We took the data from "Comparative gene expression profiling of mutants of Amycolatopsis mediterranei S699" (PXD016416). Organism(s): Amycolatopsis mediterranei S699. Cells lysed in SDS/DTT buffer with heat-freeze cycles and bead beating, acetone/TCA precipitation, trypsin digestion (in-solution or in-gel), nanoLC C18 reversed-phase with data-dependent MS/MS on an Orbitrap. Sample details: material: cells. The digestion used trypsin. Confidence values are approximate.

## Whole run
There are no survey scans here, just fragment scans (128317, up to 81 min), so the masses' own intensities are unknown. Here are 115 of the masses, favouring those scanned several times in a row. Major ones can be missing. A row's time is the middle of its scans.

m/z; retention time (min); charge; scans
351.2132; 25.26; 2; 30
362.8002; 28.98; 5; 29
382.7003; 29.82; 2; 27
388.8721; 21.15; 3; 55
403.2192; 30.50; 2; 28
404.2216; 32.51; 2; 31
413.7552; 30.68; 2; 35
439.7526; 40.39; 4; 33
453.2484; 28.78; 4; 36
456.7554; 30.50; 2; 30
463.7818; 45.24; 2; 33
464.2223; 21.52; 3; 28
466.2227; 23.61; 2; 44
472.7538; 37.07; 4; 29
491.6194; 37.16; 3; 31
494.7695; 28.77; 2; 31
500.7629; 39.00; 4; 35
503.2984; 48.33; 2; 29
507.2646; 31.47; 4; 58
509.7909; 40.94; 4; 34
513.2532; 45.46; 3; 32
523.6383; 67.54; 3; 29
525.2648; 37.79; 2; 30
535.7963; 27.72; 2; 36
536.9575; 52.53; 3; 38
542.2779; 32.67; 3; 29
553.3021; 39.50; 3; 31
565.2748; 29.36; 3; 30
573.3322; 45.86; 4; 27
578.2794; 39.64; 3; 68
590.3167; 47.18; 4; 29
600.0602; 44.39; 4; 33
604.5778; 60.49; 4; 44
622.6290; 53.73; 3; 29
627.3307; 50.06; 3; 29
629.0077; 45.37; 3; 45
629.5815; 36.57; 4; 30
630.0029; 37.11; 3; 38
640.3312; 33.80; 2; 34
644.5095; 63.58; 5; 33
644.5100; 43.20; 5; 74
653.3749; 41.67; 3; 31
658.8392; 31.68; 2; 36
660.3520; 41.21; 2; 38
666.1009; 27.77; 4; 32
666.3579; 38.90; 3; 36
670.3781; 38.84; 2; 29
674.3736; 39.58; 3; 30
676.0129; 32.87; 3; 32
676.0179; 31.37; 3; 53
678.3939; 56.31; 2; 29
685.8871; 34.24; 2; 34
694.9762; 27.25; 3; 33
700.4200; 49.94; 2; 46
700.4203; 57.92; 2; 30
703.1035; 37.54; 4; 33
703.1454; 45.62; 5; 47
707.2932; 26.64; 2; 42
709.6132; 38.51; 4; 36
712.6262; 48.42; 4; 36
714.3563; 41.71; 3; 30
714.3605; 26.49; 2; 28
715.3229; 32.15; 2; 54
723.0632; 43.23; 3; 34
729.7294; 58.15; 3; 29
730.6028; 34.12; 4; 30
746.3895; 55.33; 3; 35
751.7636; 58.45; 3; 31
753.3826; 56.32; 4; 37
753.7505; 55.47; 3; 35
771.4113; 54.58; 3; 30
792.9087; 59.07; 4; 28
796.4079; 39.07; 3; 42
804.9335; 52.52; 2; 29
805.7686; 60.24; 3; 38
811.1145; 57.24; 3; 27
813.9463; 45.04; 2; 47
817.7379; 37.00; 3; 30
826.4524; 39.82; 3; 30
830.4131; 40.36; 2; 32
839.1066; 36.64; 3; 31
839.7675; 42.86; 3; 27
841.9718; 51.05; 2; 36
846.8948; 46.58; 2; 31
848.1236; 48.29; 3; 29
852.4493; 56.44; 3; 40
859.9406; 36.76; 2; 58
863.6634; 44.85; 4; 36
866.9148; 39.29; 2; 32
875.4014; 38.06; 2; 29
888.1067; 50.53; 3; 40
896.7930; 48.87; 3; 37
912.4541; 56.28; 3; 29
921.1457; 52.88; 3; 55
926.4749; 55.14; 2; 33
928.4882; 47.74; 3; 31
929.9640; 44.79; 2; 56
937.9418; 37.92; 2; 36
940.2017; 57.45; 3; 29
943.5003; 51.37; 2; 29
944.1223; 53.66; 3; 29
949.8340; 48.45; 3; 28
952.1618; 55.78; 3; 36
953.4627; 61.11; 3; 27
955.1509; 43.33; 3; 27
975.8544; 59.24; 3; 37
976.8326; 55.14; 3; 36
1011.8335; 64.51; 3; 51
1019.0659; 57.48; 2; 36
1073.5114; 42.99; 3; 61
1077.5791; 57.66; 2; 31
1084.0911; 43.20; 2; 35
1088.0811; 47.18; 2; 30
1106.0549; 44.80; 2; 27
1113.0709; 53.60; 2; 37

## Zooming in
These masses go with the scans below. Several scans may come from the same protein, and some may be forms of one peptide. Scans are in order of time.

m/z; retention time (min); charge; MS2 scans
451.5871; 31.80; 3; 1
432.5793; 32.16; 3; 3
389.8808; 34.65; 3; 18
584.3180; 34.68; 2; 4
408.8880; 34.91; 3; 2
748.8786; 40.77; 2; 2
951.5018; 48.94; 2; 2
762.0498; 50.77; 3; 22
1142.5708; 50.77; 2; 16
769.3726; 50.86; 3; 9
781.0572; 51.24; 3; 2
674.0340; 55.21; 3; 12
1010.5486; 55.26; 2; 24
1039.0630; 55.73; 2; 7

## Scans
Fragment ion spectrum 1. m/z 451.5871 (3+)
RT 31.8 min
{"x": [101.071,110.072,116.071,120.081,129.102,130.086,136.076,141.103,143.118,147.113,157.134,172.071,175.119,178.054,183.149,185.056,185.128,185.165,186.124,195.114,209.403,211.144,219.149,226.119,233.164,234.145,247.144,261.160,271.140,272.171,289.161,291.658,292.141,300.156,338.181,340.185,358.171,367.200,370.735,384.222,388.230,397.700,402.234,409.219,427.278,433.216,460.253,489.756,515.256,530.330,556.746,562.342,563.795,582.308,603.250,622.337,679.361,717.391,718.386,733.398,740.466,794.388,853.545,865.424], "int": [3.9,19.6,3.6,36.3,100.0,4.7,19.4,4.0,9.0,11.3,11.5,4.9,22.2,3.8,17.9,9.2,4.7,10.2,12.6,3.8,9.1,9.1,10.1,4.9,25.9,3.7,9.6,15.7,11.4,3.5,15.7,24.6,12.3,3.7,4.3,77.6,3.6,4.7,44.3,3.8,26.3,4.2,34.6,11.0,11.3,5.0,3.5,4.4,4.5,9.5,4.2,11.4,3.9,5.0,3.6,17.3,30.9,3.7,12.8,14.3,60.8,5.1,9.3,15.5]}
Peak assignments:
| m/z | ion |
|---|---|
| 110.072 | immonium H |
| 120.081 | immonium F |
| 175.119 | y1 |
| 211.144 | b2-NH3 |
| 289.161 | y3 |
| 291.658 | y5 2+ |
| 300.156 | internal LAD |
| 340.185 | y6 2+ |
| 388.230 | y4 |
| 397.700 | y7 2+ |
| 433.216 | y8 2+ |
| 489.756 | y9 2+ |
| 582.308 | y5 |
| 679.361 | y6 |
| 794.388 | y7 |
| 865.424 | y8 |
Best candidate: KVFLADPH[Carbamidomethyl]VGGR
Posterior probability: 0.90
Not ruled out: none
Source protein: Glucose-6-phosphate isomerase (RAM_14265, A0A9R0NVF2)

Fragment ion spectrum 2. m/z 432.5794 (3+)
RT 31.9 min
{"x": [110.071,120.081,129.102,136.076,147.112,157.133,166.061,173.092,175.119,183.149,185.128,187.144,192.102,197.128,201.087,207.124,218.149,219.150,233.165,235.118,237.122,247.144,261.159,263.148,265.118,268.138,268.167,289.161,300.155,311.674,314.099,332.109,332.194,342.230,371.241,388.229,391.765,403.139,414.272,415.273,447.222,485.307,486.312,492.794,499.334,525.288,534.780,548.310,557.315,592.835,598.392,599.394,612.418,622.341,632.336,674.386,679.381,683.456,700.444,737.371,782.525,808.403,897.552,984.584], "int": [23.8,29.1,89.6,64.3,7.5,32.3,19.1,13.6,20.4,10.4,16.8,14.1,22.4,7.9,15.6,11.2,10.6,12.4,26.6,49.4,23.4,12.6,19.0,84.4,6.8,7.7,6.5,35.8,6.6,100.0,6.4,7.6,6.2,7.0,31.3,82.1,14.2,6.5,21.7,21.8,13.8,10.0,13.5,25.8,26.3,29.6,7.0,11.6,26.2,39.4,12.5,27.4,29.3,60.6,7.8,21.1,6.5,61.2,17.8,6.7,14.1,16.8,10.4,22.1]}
Relative to scan 1, the neutral mass is about 57.02 Da lighter. Shared peaks include that scan's y1, y3 and y4. Shifted by that mass, divided by the ion's charge: that scan's y5 to 525.288, y5 2+ to 263.148, y6 to 622.341, y6 2+ to 311.674, y7 to 737.371.
Peak assignments:
| m/z | ion |
|---|---|
| 110.071 | immonium H |
| 120.081 | immonium F |
| 175.119 | y1 |
| 263.148 | y5 2+ |
| 289.161 | y3 |
| 300.155 | internal LAD |
| 311.674 | y6 2+ |
| 332.194 | internal FLA |
| 388.229 | y4 |
| 447.222 | internal FLAD |
| 525.288 | y5 |
| 534.780 | y10 2+ |
| 622.341 | y6 |
| 674.386 | b6 |
| 737.371 | y7 |
| 808.403 | y8 |
Best candidate: KVFLADPHVGGR
Posterior probability: 0.99
Not ruled out: none
Source protein: Glucose-6-phosphate isomerase (RAM_14265, A0A9R0NVF2)
Looks chimeric with: IAESDVALKPVR (3+), giving b2 185.128, y3 371.241, y4 499.334, y5 612.418, y6 683.456, y7 782.525, y8 897.552, y9 984.584

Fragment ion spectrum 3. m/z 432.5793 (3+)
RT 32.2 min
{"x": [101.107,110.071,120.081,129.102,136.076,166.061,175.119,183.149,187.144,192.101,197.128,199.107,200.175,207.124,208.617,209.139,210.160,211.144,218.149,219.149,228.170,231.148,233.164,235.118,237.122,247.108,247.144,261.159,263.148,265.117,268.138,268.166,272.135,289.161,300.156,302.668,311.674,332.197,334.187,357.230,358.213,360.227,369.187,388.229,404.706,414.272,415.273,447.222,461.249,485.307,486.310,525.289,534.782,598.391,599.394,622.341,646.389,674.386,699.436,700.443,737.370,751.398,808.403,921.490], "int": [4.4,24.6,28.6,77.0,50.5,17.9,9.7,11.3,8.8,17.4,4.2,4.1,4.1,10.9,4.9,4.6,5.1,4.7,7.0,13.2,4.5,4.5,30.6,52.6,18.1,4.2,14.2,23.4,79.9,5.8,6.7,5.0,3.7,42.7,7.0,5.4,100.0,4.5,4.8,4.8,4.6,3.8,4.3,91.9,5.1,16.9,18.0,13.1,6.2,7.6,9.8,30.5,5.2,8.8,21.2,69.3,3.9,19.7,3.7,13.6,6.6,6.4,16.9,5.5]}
The same precursor as scan 2 and at about the same time. Shared peaks include that scan's y4, y5, y5 2+, y6, y6 2+, y7, y8 and y10 2+.
Peak assignments:
| m/z | ion |
|---|---|
| 101.107 | a1 |
| 110.071 | immonium H |
| 120.081 | immonium F |
| 175.119 | y1 |
| 200.175 | a2 |
| 207.124 | internal PH-CO |
| 210.160 | b2-H2O |
| 211.144 | b2-NH3 |
| 219.149 | internal VF-CO |
| 228.170 | b2 |
| 233.164 | internal FL-CO |
| 235.118 | internal PH |
| 247.144 | internal VF |
| 261.159 | internal FL |
| 263.148 | y5 2+ |
| 272.135 | y3-NH3 |
| 289.161 | y3 |
| 300.156 | internal LAD |
| 311.674 | y6 2+ |
| 332.197 | internal FLA |
| 334.187 | internal PHV |
| 357.230 | b3-H2O |
| 358.213 | b3-NH3 |
| 360.227 | internal VFL |
| 369.187 | y7 2+ |
| 388.229 | y4 |
| 404.706 | y8 2+ |
| 447.222 | internal FLAD |
| 461.249 | y9 2+ |
| 525.289 | y5 |
| 534.782 | y10 2+ |
| 622.341 | y6 |
| 646.389 | a6 |
| 674.386 | b6 |
| 737.370 | y7 |
| 808.403 | y8 |
| 921.490 | y9 |
Best candidate: KVFLADPHVGGR
Posterior probability: 0.99
Not ruled out: none
Source protein: Glucose-6-phosphate isomerase (RAM_14265, A0A9R0NVF2)
Looks chimeric with: YTLAPVAK (2+), giving y2 218.149, b2 265.117, y4 414.272, y5 485.307, y6 598.391, y7 699.436

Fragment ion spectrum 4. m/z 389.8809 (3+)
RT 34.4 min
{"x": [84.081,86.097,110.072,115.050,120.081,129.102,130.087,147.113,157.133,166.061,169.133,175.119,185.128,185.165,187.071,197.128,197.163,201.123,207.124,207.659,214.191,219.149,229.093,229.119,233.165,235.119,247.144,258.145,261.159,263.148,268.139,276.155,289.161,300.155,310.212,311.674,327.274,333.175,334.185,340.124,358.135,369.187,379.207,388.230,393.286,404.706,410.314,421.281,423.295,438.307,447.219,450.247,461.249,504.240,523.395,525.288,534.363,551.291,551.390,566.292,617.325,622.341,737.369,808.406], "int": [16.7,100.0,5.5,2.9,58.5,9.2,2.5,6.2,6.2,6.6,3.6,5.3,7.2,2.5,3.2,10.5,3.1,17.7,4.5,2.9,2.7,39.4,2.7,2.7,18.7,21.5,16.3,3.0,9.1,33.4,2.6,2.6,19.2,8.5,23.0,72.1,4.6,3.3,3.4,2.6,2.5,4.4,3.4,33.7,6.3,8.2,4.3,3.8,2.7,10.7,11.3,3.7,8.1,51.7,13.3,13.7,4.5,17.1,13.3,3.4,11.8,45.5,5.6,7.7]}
Relative to scan 3, this peptide measures about 128.10 Da lighter. The peaks in common include that scan's y5 2+, y6, y6 2+, y7, y7 2+, y8, y8 2+ and y9 2+.
Peak assignments:
| m/z | ion |
|---|---|
| 86.097 | immonium L/I |
| 110.072 | immonium H |
| 115.050 | internal GG |
| 120.081 | immonium F |
| 157.133 | internal LA-CO |
| 175.119 | y1 |
| 185.128 | internal LA |
| 187.071 | internal AD |
| 207.124 | internal PH-CO |
| 219.149 | a2 |
| 233.165 | internal FL-CO |
| 235.119 | internal PH |
| 247.144 | b2 |
| 261.159 | internal FL |
| 263.148 | y5 2+ |
| 289.161 | y3 |
| 300.155 | internal LAD |
| 311.674 | y6 2+ |
| 334.185 | internal PHV |
| 369.187 | y7 2+ |
| 388.230 | y4 |
| 404.706 | y8 2+ |
| 461.249 | y9 2+ |
| 525.288 | y5 |
| 622.341 | y6 |
| 737.369 | y7 |
| 808.406 | y8 |
Best candidate: VFLADPHVGGR
Posterior probability: 0.99
Not ruled out: none
Source protein: Glucose-6-phosphate isomerase (RAM_14265, A0A9R0NVF2)
Looks chimeric with: KIPVLIGGGGEK (3+), giving y1 147.113, y2 276.155, y3 333.175, b4 438.307, y5 447.219, y6 504.240, b5 551.390, y7 617.325

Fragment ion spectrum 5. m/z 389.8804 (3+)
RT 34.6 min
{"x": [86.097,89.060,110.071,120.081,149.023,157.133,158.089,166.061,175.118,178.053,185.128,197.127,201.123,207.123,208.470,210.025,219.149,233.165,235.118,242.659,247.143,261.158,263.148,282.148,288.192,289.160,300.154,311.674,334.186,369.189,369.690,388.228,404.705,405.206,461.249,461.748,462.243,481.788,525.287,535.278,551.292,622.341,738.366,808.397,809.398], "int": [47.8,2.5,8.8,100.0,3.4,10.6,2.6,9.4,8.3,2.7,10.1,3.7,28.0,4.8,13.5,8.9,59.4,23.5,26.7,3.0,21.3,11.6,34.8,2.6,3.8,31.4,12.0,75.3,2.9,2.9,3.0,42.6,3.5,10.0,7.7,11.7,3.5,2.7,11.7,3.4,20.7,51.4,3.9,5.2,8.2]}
Same precursor as scan 4 and at about the same time. Recurring here: scan 4's y5, y5 2+, y6, y6 2+, y7 2+, y8, y8 2+ and y9 2+.
Peak assignments:
| m/z | ion |
|---|---|
| 86.097 | immonium L/I |
| 110.071 | immonium H |
| 120.081 | immonium F |
| 157.133 | internal LA-CO |
| 175.118 | y1 |
| 185.128 | internal LA |
| 207.123 | internal PH-CO |
| 219.149 | a2 |
| 233.165 | internal FL-CO |
| 235.118 | internal PH |
| 247.143 | b2 |
| 261.158 | internal FL |
| 263.148 | y5 2+ |
| 289.160 | y3 |
| 300.154 | internal LAD |
| 311.674 | y6 2+ |
| 334.186 | internal PHV |
| 369.189 | y7 2+ |
| 388.228 | y4 |
| 404.705 | y8 2+ |
| 461.249 | y9 2+ |
| 525.287 | y5 |
| 622.341 | y6 |
| 808.397 | y8 |
Best candidate: VFLADPHVGGR
Posterior probability: 0.99
Not ruled out: none
Source protein: Glucose-6-phosphate isomerase (RAM_14265, A0A9R0NVF2)

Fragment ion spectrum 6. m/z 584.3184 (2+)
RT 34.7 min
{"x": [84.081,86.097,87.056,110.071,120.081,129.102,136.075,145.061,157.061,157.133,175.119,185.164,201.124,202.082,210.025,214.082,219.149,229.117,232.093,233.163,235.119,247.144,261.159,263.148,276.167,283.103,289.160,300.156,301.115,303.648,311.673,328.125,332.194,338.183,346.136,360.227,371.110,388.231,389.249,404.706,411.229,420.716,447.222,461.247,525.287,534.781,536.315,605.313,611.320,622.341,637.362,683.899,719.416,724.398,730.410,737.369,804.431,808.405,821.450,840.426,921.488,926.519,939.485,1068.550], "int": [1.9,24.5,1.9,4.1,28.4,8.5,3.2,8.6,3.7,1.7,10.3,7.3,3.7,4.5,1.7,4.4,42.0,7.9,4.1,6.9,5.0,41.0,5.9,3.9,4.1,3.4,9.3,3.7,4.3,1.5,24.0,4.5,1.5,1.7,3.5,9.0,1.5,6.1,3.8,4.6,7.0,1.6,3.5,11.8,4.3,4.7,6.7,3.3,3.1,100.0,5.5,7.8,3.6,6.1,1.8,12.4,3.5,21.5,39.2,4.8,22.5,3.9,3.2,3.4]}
The same neutral mass as scan 4, at another charge and at about the same time. The peaks in common include scan 4's y5, y5 2+, y6, y6 2+, y7, y8, y8 2+ and y9 2+.
Peak assignments:
| m/z | ion |
|---|---|
| 86.097 | immonium L/I |
| 110.071 | immonium H |
| 120.081 | immonium F |
| 175.119 | y1 |
| 219.149 | a2 |
| 233.163 | internal FL-CO |
| 235.119 | internal PH |
| 247.144 | b2 |
| 261.159 | internal FL |
| 263.148 | y5 2+ |
| 289.160 | y3 |
| 300.156 | internal LAD |
| 311.673 | y6 2+ |
| 332.194 | internal FLA |
| 360.227 | b3 |
| 388.231 | y4 |
| 404.706 | y8 2+ |
| 447.222 | internal FLAD |
| 461.247 | y9 2+ |
| 525.287 | y5 |
| 534.781 | y10 2+ |
| 605.313 | y6-NH3 |
| 622.341 | y6 |
| 737.369 | y7 |
| 808.405 | y8 |
| 921.488 | y9 |
| 1068.550 | y10 |
Best candidate: VFLADPHVGGR
Posterior probability: 0.99
Not ruled out: none
Source protein: Glucose-6-phosphate isomerase (RAM_14265, A0A9R0NVF2)

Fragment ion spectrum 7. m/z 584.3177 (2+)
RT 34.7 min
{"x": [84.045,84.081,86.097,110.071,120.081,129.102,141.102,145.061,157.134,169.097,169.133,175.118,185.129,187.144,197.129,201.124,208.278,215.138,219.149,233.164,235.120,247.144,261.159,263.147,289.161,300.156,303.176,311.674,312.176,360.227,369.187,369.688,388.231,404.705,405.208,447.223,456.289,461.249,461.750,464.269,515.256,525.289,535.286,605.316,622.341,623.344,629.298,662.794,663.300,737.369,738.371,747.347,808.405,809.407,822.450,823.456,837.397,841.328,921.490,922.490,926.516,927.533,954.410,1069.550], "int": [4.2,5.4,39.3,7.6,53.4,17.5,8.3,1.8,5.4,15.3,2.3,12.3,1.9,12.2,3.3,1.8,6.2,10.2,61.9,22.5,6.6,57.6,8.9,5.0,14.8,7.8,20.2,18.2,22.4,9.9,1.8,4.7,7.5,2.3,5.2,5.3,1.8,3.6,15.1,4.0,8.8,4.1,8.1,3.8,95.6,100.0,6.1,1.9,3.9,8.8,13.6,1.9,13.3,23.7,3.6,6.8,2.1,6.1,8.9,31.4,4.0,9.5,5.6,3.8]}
The same neutral mass as scan 4, at another charge and at about the same time. The peaks in common include that scan's y5 2+, y6, y6 2+, y7, y7 2+, y8, y8 2+ and y9 2+.
Peak assignments:
| m/z | ion |
|---|---|
| 86.097 | immonium L/I |
| 110.071 | immonium H |
| 120.081 | immonium F |
| 157.134 | internal LA-CO |
| 175.118 | y1 |
| 185.129 | internal LA |
| 219.149 | a2 |
| 233.164 | internal FL-CO |
| 235.120 | internal PH |
| 247.144 | b2 |
| 261.159 | internal FL |
| 263.147 | y5 2+ |
| 289.161 | y3 |
| 300.156 | internal LAD |
| 311.674 | y6 2+ |
| 360.227 | b3 |
| 369.187 | y7 2+ |
| 388.231 | y4 |
| 404.705 | y8 2+ |
| 447.223 | internal FLAD |
| 461.249 | y9 2+ |
| 525.289 | y5 |
| 605.316 | y6-NH3 |
| 622.341 | y6 |
| 737.369 | y7 |
| 808.405 | y8 |
| 921.490 | y9 |
Best candidate: VFLADPHVGGR
Posterior probability: 0.99
Not ruled out: none
Source protein: Glucose-6-phosphate isomerase (RAM_14265, A0A9R0NVF2)

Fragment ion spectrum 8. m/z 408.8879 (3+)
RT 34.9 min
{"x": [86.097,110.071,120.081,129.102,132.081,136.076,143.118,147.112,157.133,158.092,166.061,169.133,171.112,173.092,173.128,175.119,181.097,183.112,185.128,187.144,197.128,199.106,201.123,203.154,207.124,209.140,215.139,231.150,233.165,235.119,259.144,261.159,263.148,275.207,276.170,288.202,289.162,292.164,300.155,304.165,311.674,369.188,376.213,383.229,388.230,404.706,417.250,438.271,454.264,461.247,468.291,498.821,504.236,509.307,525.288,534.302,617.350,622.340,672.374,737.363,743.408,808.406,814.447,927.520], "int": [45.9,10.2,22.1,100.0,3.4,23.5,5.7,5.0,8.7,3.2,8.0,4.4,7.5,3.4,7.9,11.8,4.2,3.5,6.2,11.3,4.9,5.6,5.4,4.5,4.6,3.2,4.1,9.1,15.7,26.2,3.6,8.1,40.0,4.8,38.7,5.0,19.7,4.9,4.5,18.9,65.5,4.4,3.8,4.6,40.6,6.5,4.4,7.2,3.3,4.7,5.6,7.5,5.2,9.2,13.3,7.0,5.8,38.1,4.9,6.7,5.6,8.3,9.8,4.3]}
Compared with scan 6, this peptide measures about 57.02 Da heavier. The peaks in common include scan 6's y5, y5 2+, y6, y6 2+, y7, y8, y8 2+ and y9 2+. Shifted by that mass: that scan's b2 to 304.165, b3 to 417.250.
Peak assignments:
| m/z | ion |
|---|---|
| 86.097 | immonium L/I |
| 110.071 | immonium H |
| 120.081 | immonium F |
| 129.102 | a1 |
| 157.133 | internal LA-CO |
| 158.092 | y1-NH3 |
| 175.119 | y1 |
| 185.128 | internal LA |
| 207.124 | internal PH-CO |
| 233.165 | internal FL-CO |
| 235.119 | internal PH |
| 261.159 | internal FL |
| 263.148 | y5 2+ |
| 276.170 | a2 |
| 289.162 | y3 |
| 300.155 | internal LAD |
| 304.165 | b2 |
| 311.674 | y6 2+ |
| 369.188 | y7 2+ |
| 388.230 | y4 |
| 404.706 | y8 2+ |
| 417.250 | b3 |
| 461.247 | y9 2+ |
| 525.288 | y5 |
| 622.340 | y6 |
| 737.363 | y7 |
| 808.406 | y8 |
Best candidate: [Carbamidomethyl]-VFLADPHVGGR
Posterior probability: 0.70
Not ruled out: none
Source protein: Glucose-6-phosphate isomerase (RAM_14265, A0A9R0NVF2), if the peptide is right

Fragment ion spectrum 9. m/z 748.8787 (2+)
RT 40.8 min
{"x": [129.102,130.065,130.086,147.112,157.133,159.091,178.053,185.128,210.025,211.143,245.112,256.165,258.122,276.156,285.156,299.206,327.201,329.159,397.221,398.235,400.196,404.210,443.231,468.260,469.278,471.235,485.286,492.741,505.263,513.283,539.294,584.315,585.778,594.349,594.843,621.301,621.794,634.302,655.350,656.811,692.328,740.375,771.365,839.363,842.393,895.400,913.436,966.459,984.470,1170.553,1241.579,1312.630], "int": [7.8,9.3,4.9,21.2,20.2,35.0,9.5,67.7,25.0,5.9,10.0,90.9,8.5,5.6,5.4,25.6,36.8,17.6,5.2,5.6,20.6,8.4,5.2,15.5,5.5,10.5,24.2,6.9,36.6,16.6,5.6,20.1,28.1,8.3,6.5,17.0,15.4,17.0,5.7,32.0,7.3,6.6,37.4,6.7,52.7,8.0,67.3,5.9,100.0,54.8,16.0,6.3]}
Peak assignments:
| m/z | ion |
|---|---|
| 129.102 | y1-H2O |
| 130.086 | y1-NH3 |
| 147.112 | y1 |
| 157.133 | a2 |
| 159.091 | immonium W |
| 185.128 | b2 |
| 256.165 | b3 |
| 258.122 | internal AW |
| 276.156 | y2 |
| 299.206 | a4 |
| 327.201 | b4 |
| 329.159 | internal AAW |
| 400.196 | internal AAAW |
| 404.210 | y4 |
| 485.286 | a5 |
| 492.741 | y10 2+ |
| 505.263 | y5 |
| 513.283 | b5 |
| 584.315 | b6 |
| 585.778 | y11 2+ |
| 621.301 | y12 2+ |
| 634.302 | y6 |
| 655.350 | b7 |
| 656.811 | y13 2+ |
| 692.328 | y14 2+ |
| 740.375 | precursor-NH3 2+ |
| 771.365 | y7 |
| 842.393 | y8 |
| 913.436 | y9 |
| 966.459 | y10-H2O |
| 984.470 | y10 |
| 1170.553 | y11 |
| 1241.579 | y12 |
| 1312.630 | y13 |
Best candidate: LAAAWAAAHETGAEK
Posterior probability: 0.99
Not ruled out: none
Source protein: Glucose-6-phosphate isomerase (RAM_14265, A0A9R0NVF2)

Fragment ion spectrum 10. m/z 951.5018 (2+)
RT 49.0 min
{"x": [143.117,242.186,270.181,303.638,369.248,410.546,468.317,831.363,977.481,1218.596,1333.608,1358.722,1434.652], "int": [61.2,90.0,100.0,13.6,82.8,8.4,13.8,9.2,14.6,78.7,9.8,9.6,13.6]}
Peak assignments:
| m/z | ion |
|---|---|
| 143.117 | a1 |
| 242.186 | a2 |
| 270.181 | b2 |
| 369.248 | b3 |
| 468.317 | b4 |
| 977.481 | y8 |
| 1218.596 | y11 |
| 1333.608 | y12 |
| 1434.652 | y13 |
Best candidate: [Carbamidomethyl]-IVVVTDPGSPFQELSEK
Posterior probability: 0.40
Not ruled out: none
Source protein: Glucose-6-phosphate isomerase (RAM_14265, A0A9R0NVF2), if the peptide is right

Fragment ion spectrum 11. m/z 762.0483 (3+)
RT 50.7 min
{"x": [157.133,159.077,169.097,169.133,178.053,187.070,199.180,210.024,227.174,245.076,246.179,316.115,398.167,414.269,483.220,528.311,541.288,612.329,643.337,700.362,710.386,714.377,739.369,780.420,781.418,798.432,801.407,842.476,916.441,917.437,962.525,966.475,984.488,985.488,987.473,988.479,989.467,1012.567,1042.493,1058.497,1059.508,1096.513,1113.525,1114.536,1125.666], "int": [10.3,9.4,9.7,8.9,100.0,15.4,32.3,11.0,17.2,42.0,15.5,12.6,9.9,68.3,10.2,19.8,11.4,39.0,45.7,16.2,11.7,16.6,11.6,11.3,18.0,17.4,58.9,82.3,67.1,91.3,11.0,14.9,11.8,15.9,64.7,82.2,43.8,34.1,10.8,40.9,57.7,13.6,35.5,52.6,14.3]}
Peak assignments:
| m/z | ion |
|---|---|
| 159.077 | internal AS |
| 169.097 | internal PA |
| 187.070 | internal AD |
| 199.180 | a2 |
| 227.174 | b2 |
| 245.076 | internal DE |
| 246.179 | y2 |
| 316.115 | internal ADE |
| 398.167 | internal ADNP |
| 414.269 | y4 |
| 528.311 | y5 |
| 541.288 | b5 |
| 612.329 | b6 |
| 643.337 | y6 |
| 714.377 | y7 |
| 780.420 | b8-H2O |
| 781.418 | b8-NH3 |
| 798.432 | b8 |
| 801.407 | y8 |
| 916.441 | y9 |
| 966.475 | b10-H2O |
| 984.488 | b10 |
| 987.473 | y10 |
| 1058.497 | y11 |
| 1096.513 | b11-NH3 |
| 1113.525 | b11 |
Best candidate: LLDQAASVADELAADSADNPAVK
Posterior probability: 0.99
Not ruled out: none
Source protein: Glucose-6-phosphate isomerase (RAM_14265, A0A9R0NVF2)

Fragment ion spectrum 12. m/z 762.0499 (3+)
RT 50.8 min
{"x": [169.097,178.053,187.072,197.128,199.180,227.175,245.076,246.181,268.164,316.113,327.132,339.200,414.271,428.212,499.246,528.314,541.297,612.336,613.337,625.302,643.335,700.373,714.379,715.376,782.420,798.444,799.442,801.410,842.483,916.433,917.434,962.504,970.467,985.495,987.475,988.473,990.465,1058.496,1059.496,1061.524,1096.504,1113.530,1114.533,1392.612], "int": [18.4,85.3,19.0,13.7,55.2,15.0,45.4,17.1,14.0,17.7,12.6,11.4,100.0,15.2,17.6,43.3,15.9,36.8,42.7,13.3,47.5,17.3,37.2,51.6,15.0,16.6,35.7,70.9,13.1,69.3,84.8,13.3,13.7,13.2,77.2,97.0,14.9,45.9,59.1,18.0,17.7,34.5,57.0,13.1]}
Same precursor as scan 11 and at about the same time. Recurring here: that scan's y2, y4, y5, y6, y7, y8, y9 and y10.
Peak assignments:
| m/z | ion |
|---|---|
| 169.097 | internal PA |
| 187.072 | internal AD |
| 199.180 | a2 |
| 227.175 | b2 |
| 245.076 | internal DE |
| 246.181 | y2 |
| 268.164 | internal PAV |
| 316.113 | internal ADE |
| 327.132 | internal DNP |
| 414.271 | y4 |
| 428.212 | internal LDQA |
| 528.314 | y5 |
| 541.297 | b5 |
| 612.336 | b6 |
| 643.335 | y6 |
| 714.379 | y7 |
| 801.410 | y8 |
| 916.433 | y9 |
| 987.475 | y10 |
| 1096.504 | b11-NH3 |
| 1113.530 | b11 |
Best candidate: LLDQAASVADELAADSADNPAVK
Posterior probability: 0.99
Not ruled out: none
Source protein: Glucose-6-phosphate isomerase (RAM_14265, A0A9R0NVF2)

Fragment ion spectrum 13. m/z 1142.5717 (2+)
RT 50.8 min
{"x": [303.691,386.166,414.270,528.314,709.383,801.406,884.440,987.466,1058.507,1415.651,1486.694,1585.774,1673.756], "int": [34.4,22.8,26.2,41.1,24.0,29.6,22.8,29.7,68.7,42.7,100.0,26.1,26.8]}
The same neutral mass as scan 12, at another charge and at about the same time. The peaks in common include that scan's y4, y5, y8 and y10.
Peak assignments:
| m/z | ion |
|---|---|
| 386.166 | internal DQAA |
| 414.270 | y4 |
| 528.314 | y5 |
| 801.406 | y8 |
| 987.466 | y10 |
| 1058.507 | y11 |
| 1415.651 | y14 |
| 1486.694 | y15 |
| 1585.774 | y16 |
Best candidate: LLDQAASVADELAADSADNPAVK
Posterior probability: 0.90
Not ruled out: none
Source protein: Glucose-6-phosphate isomerase (RAM_14265, A0A9R0NVF2)

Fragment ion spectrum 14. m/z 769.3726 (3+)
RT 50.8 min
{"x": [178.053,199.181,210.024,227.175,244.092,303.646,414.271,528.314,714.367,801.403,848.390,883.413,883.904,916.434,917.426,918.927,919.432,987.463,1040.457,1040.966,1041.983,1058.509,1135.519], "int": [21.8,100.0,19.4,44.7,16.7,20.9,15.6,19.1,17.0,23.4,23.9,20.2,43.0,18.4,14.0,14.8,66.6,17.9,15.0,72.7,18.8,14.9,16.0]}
Relative to scan 13, the neutral mass is about 21.97 Da heavier. Recurring here: that scan's y4, y5, y8, y10 and y11.
Peak assignments:
| m/z | ion |
|---|---|
| 199.181 | a2 |
| 227.175 | b2 |
| 244.092 | internal DQ |
| 414.271 | y4 |
| 528.314 | y5 |
| 714.367 | y7 |
| 801.403 | y8 |
| 883.413 | y18 2+ |
| 916.434 | y9 |
| 918.927 | y19 2+ |
| 987.463 | y10 |
| 1040.457 | y21 2+ |
| 1058.509 | y11 |
| 1135.519 | b11 |
Best candidate: LLDQAASVADELAADSADNPAVK, carrying a sodium ion in place of a proton (+21.982 Da) at an undetermined site
Posterior probability: 0.90
Not ruled out: none
Source protein: Glucose-6-phosphate isomerase (RAM_14265, A0A9R0NVF2)

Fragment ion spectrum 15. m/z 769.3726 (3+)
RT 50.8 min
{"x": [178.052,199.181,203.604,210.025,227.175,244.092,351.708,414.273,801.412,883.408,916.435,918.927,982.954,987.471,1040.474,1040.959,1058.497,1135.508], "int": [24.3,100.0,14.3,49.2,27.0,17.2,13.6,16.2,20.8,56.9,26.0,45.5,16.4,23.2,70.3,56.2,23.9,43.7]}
Peak assignments:
| m/z | ion |
|---|---|
| 199.181 | a2 |
| 227.175 | b2 |
| 244.092 | internal DQ |
| 414.273 | y4 |
| 801.412 | y8 |
| 883.408 | y18 2+ |
| 916.435 | y9 |
| 918.927 | y19 2+ |
| 982.954 | y20 2+ |
| 987.471 | y10 |
| 1040.474 | y21 2+ |
| 1058.497 | y11 |
| 1135.508 | b11 |
Best candidate: LLDQAASVADELAADSADNPAVK and a sodium ion in place of a proton (+21.982 Da), position not fixed by the fragments
Posterior probability: 0.40
Not ruled out: none
Source protein: Glucose-6-phosphate isomerase (RAM_14265, A0A9R0NVF2), if the peptide is right

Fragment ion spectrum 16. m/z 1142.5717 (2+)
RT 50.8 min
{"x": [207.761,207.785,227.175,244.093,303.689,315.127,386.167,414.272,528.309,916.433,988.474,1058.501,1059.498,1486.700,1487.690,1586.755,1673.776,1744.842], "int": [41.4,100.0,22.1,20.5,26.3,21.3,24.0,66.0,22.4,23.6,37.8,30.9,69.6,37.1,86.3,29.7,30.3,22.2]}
The same precursor as scan 13 and at about the same time. Recurring here: that scan's y4, y5, y11 and y15.
Peak assignments:
| m/z | ion |
|---|---|
| 227.175 | b2 |
| 315.127 | internal DQA |
| 386.167 | internal DQAA |
| 414.272 | y4 |
| 528.309 | y5 |
| 916.433 | y9 |
| 1058.501 | y11 |
| 1486.700 | y15 |
Best candidate: LLDQAASVADELAADSADNPAVK
Posterior probability: 0.90
Not ruled out: none
Source protein: Glucose-6-phosphate isomerase (RAM_14265, A0A9R0NVF2)

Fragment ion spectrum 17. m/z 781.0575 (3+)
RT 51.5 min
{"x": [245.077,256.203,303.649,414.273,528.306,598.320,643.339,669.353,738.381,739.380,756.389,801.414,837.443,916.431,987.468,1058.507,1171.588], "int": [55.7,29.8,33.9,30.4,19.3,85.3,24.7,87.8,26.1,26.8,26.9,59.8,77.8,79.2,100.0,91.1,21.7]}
Against scan 13, this peptide measures about 57.02 Da heavier. The peaks in common include scan 13's y4, y5, y8, y10 and y11.
Peak assignments:
| m/z | ion |
|---|---|
| 245.077 | internal DE |
| 256.203 | a2 |
| 414.273 | y4 |
| 528.306 | y5 |
| 598.320 | b5 |
| 643.339 | y6 |
| 669.353 | b6 |
| 738.381 | b7-H2O |
| 756.389 | b7 |
| 801.414 | y8 |
| 837.443 | b8-H2O |
| 916.431 | y9 |
| 987.468 | y10 |
| 1058.507 | y11 |
| 1171.588 | y12 |
Best candidate: [Carbamidomethyl]-LLDQAASVADELAADSADNPAVK
Posterior probability: 0.60
Not ruled out: LLD[Carbamidomethyl]QAASVADELAADSADNPAVK (prob. 0.10)
Source protein: Glucose-6-phosphate isomerase (RAM_14265, A0A9R0NVF2), if the peptide is right

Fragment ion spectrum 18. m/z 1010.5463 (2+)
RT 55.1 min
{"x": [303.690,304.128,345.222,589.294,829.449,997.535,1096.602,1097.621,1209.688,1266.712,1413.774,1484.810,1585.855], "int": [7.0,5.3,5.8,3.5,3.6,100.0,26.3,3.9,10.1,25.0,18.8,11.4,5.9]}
Peak assignments:
| m/z | ion |
|---|---|
| 304.128 | b3-H2O |
| 345.222 | y3 |
| 589.294 | b6-H2O |
| 829.449 | y9 |
| 997.535 | y11 |
| 1096.602 | y12 |
| 1209.688 | y13 |
| 1266.712 | y14 |
| 1413.774 | y15 |
| 1484.810 | y16 |
| 1585.855 | y17 |
Best candidate: YSALTAFGLVPAGLAGADVAR
Posterior probability: 0.90
Not ruled out: none
Source protein: Glucose-6-phosphate isomerase (RAM_14265, A0A9R0NVF2)

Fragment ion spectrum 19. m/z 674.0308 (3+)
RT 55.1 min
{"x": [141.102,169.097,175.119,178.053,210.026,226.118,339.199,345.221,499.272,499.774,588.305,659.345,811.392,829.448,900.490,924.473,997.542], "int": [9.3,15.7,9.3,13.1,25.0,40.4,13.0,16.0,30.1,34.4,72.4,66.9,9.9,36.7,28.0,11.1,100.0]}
The same neutral mass as scan 18, in a different charge state and at about the same time. Recurring here: scan 18's y3, y9 and y11.
Peak assignments:
| m/z | ion |
|---|---|
| 141.102 | internal PA-CO |
| 169.097 | internal PA |
| 175.119 | y1 |
| 226.118 | internal PAG |
| 339.199 | internal PAGL |
| 345.221 | y3 |
| 499.272 | y11 2+ |
| 499.774 | y11 2+ M+1 |
| 588.305 | y6 |
| 659.345 | y7 |
| 811.392 | b8 |
| 829.448 | y9 |
| 900.490 | y10 |
| 924.473 | b9 |
| 997.542 | y11 |
Best candidate: YSALTAFGLVPAGLAGADVAR
Posterior probability: 0.90
Not ruled out: none
Source protein: Glucose-6-phosphate isomerase (RAM_14265, A0A9R0NVF2)

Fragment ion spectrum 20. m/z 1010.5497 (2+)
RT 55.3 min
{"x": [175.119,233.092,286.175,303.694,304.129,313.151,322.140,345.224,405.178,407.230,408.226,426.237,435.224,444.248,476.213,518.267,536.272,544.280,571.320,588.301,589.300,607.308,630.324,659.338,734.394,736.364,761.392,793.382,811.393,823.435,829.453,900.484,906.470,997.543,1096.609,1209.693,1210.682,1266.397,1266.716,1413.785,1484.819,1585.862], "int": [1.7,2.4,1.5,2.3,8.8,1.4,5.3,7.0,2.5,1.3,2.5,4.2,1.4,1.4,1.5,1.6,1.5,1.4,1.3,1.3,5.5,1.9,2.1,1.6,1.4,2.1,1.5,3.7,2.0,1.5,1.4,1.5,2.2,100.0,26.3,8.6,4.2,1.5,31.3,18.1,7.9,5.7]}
The same precursor as scan 18 and at about the same time. The peaks in common include scan 18's y9, y11, y12, y13, y14, y15, y16 and y17.
Peak assignments:
| m/z | ion |
|---|---|
| 175.119 | y1 |
| 233.092 | b2-H2O |
| 286.175 | internal ALT |
| 304.129 | b3-H2O |
| 322.140 | b3 |
| 345.224 | y3 |
| 407.230 | a4 |
| 435.224 | b4 |
| 536.272 | b5 |
| 589.300 | b6-H2O |
| 607.308 | b6 |
| 734.394 | y16-NH3 2+ |
| 736.364 | b7-H2O |
| 793.382 | b8-H2O |
| 811.393 | b8 |
| 829.453 | y9 |
| 900.484 | y10 |
| 906.470 | b9-H2O |
| 997.543 | y11 |
| 1096.609 | y12 |
| 1209.693 | y13 |
| 1266.716 | y14 |
| 1413.785 | y15 |
| 1484.819 | y16 |
| 1585.862 | y17 |
Best candidate: YSALTAFGLVPAGLAGADVAR
Posterior probability: 0.99
Not ruled out: none
Source protein: Glucose-6-phosphate isomerase (RAM_14265, A0A9R0NVF2)

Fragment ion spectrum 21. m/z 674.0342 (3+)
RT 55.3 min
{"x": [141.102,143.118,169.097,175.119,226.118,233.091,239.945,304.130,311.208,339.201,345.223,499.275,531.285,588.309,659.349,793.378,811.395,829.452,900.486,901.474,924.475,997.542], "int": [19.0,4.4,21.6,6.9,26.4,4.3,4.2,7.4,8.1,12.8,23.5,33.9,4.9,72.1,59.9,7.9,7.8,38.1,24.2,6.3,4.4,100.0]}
The same neutral mass as scan 18, at another charge and at about the same time. Recurring here: scan 18's y3, y9 and y11.
Peak assignments:
| m/z | ion |
|---|---|
| 141.102 | internal PA-CO |
| 169.097 | internal PA |
| 175.119 | y1 |
| 226.118 | internal PAG |
| 233.091 | b2-H2O |
| 304.130 | b3-H2O |
| 339.201 | internal PAGL |
| 345.223 | y3 |
| 499.275 | y11 2+ |
| 531.285 | y5 |
| 588.309 | y6 |
| 659.349 | y7 |
| 793.378 | b8-H2O |
| 811.395 | b8 |
| 829.452 | y9 |
| 900.486 | y10 |
| 924.475 | b9 |
| 997.542 | y11 |
Best candidate: YSALTAFGLVPAGLAGADVAR
Posterior probability: 0.99
Not ruled out: none
Source protein: Glucose-6-phosphate isomerase (RAM_14265, A0A9R0NVF2)

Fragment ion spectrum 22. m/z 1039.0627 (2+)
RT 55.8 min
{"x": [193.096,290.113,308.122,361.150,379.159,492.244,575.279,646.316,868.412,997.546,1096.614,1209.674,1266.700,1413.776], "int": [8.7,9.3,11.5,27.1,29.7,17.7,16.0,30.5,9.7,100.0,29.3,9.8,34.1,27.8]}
Peak assignments:
| m/z | ion |
|---|---|
| 193.096 | a1 |
| 290.113 | b2-H2O |
| 308.122 | b2 |
| 361.150 | b3-H2O |
| 379.159 | b3 |
| 492.244 | b4 |
| 575.279 | b5-H2O |
| 646.316 | b6-H2O |
| 868.412 | b8 |
| 997.546 | y11 |
| 1096.614 | y12 |
| 1209.674 | y13 |
| 1266.700 | y14 |
| 1413.776 | y15 |
Best candidate: [Carbamidomethyl]-YSALTAFGLVPAGLAGADVAR
Posterior probability: 0.40
Not ruled out: none
Source protein: Glucose-6-phosphate isomerase (RAM_14265, A0A9R0NVF2), if the peptide is right

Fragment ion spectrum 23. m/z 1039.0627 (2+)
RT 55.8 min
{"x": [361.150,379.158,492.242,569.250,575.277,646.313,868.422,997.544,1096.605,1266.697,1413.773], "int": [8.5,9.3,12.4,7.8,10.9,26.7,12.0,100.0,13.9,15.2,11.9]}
Peak assignments:
| m/z | ion |
|---|---|
| 361.150 | b3-H2O |
| 379.158 | b3 |
| 492.242 | b4 |
| 575.277 | b5-H2O |
| 646.313 | b6-H2O |
| 868.422 | b8 |
| 997.544 | y11 |
| 1096.605 | y12 |
| 1266.697 | y14 |
| 1413.773 | y15 |
Best candidate: [Carbamidomethyl]-YSALTAFGLVPAGLAGADVAR
Posterior probability: 0.40
Not ruled out: none
Source protein: Glucose-6-phosphate isomerase (RAM_14265, A0A9R0NVF2), if the peptide is right

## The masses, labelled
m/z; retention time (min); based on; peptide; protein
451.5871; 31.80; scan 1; KVFLADPH[Carbamidomethyl]VGGR; Glucose-6-phosphate isomerase (A0A9R0NVF2)
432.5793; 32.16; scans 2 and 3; KVFLADPHVGGR; Glucose-6-phosphate isomerase (A0A9R0NVF2)
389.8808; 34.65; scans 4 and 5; VFLADPHVGGR; Glucose-6-phosphate isomerase (A0A9R0NVF2)
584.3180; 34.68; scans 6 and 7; VFLADPHVGGR; Glucose-6-phosphate isomerase (A0A9R0NVF2)
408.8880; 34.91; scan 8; [Carbamidomethyl]-VFLADPHVGGR (uncertain); Glucose-6-phosphate isomerase (A0A9R0NVF2), if the peptide is right
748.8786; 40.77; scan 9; LAAAWAAAHETGAEK; Glucose-6-phosphate isomerase (A0A9R0NVF2)
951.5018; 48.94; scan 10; [Carbamidomethyl]-IVVVTDPGSPFQELSEK (only a guess); Glucose-6-phosphate isomerase (A0A9R0NVF2), if the peptide is right
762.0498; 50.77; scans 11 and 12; LLDQAASVADELAADSADNPAVK; Glucose-6-phosphate isomerase (A0A9R0NVF2)
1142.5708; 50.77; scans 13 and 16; LLDQAASVADELAADSADNPAVK; Glucose-6-phosphate isomerase (A0A9R0NVF2)
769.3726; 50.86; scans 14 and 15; LLDQAASVADELAADSADNPAVK plus a sodium ion in place of a proton (+21.982 Da), site not determined; Glucose-6-phosphate isomerase (A0A9R0NVF2)
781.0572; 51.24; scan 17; [Carbamidomethyl]-LLDQAASVADELAADSADNPAVK (uncertain); Glucose-6-phosphate isomerase (A0A9R0NVF2), if the peptide is right
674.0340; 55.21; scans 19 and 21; YSALTAFGLVPAGLAGADVAR; Glucose-6-phosphate isomerase (A0A9R0NVF2)
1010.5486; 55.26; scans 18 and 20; YSALTAFGLVPAGLAGADVAR; Glucose-6-phosphate isomerase (A0A9R0NVF2)
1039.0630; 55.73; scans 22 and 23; [Carbamidomethyl]-YSALTAFGLVPAGLAGADVAR (only a guess); Glucose-6-phosphate isomerase (A0A9R0NVF2), if the peptide is right

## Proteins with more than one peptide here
- Scans 1, 2, 3, 4, 5, 6, 7, 9, 11, 12, 13, 14, 16, 18, 19, 20 and 21: 5 peptides of Glucose-6-phosphate isomerase (RAM_14265, A0A9R0NVF2). These scans cover residues 189-259 of its 540 residues. Scans 8, 10, 15, 17, 22 and 23 may belong here too.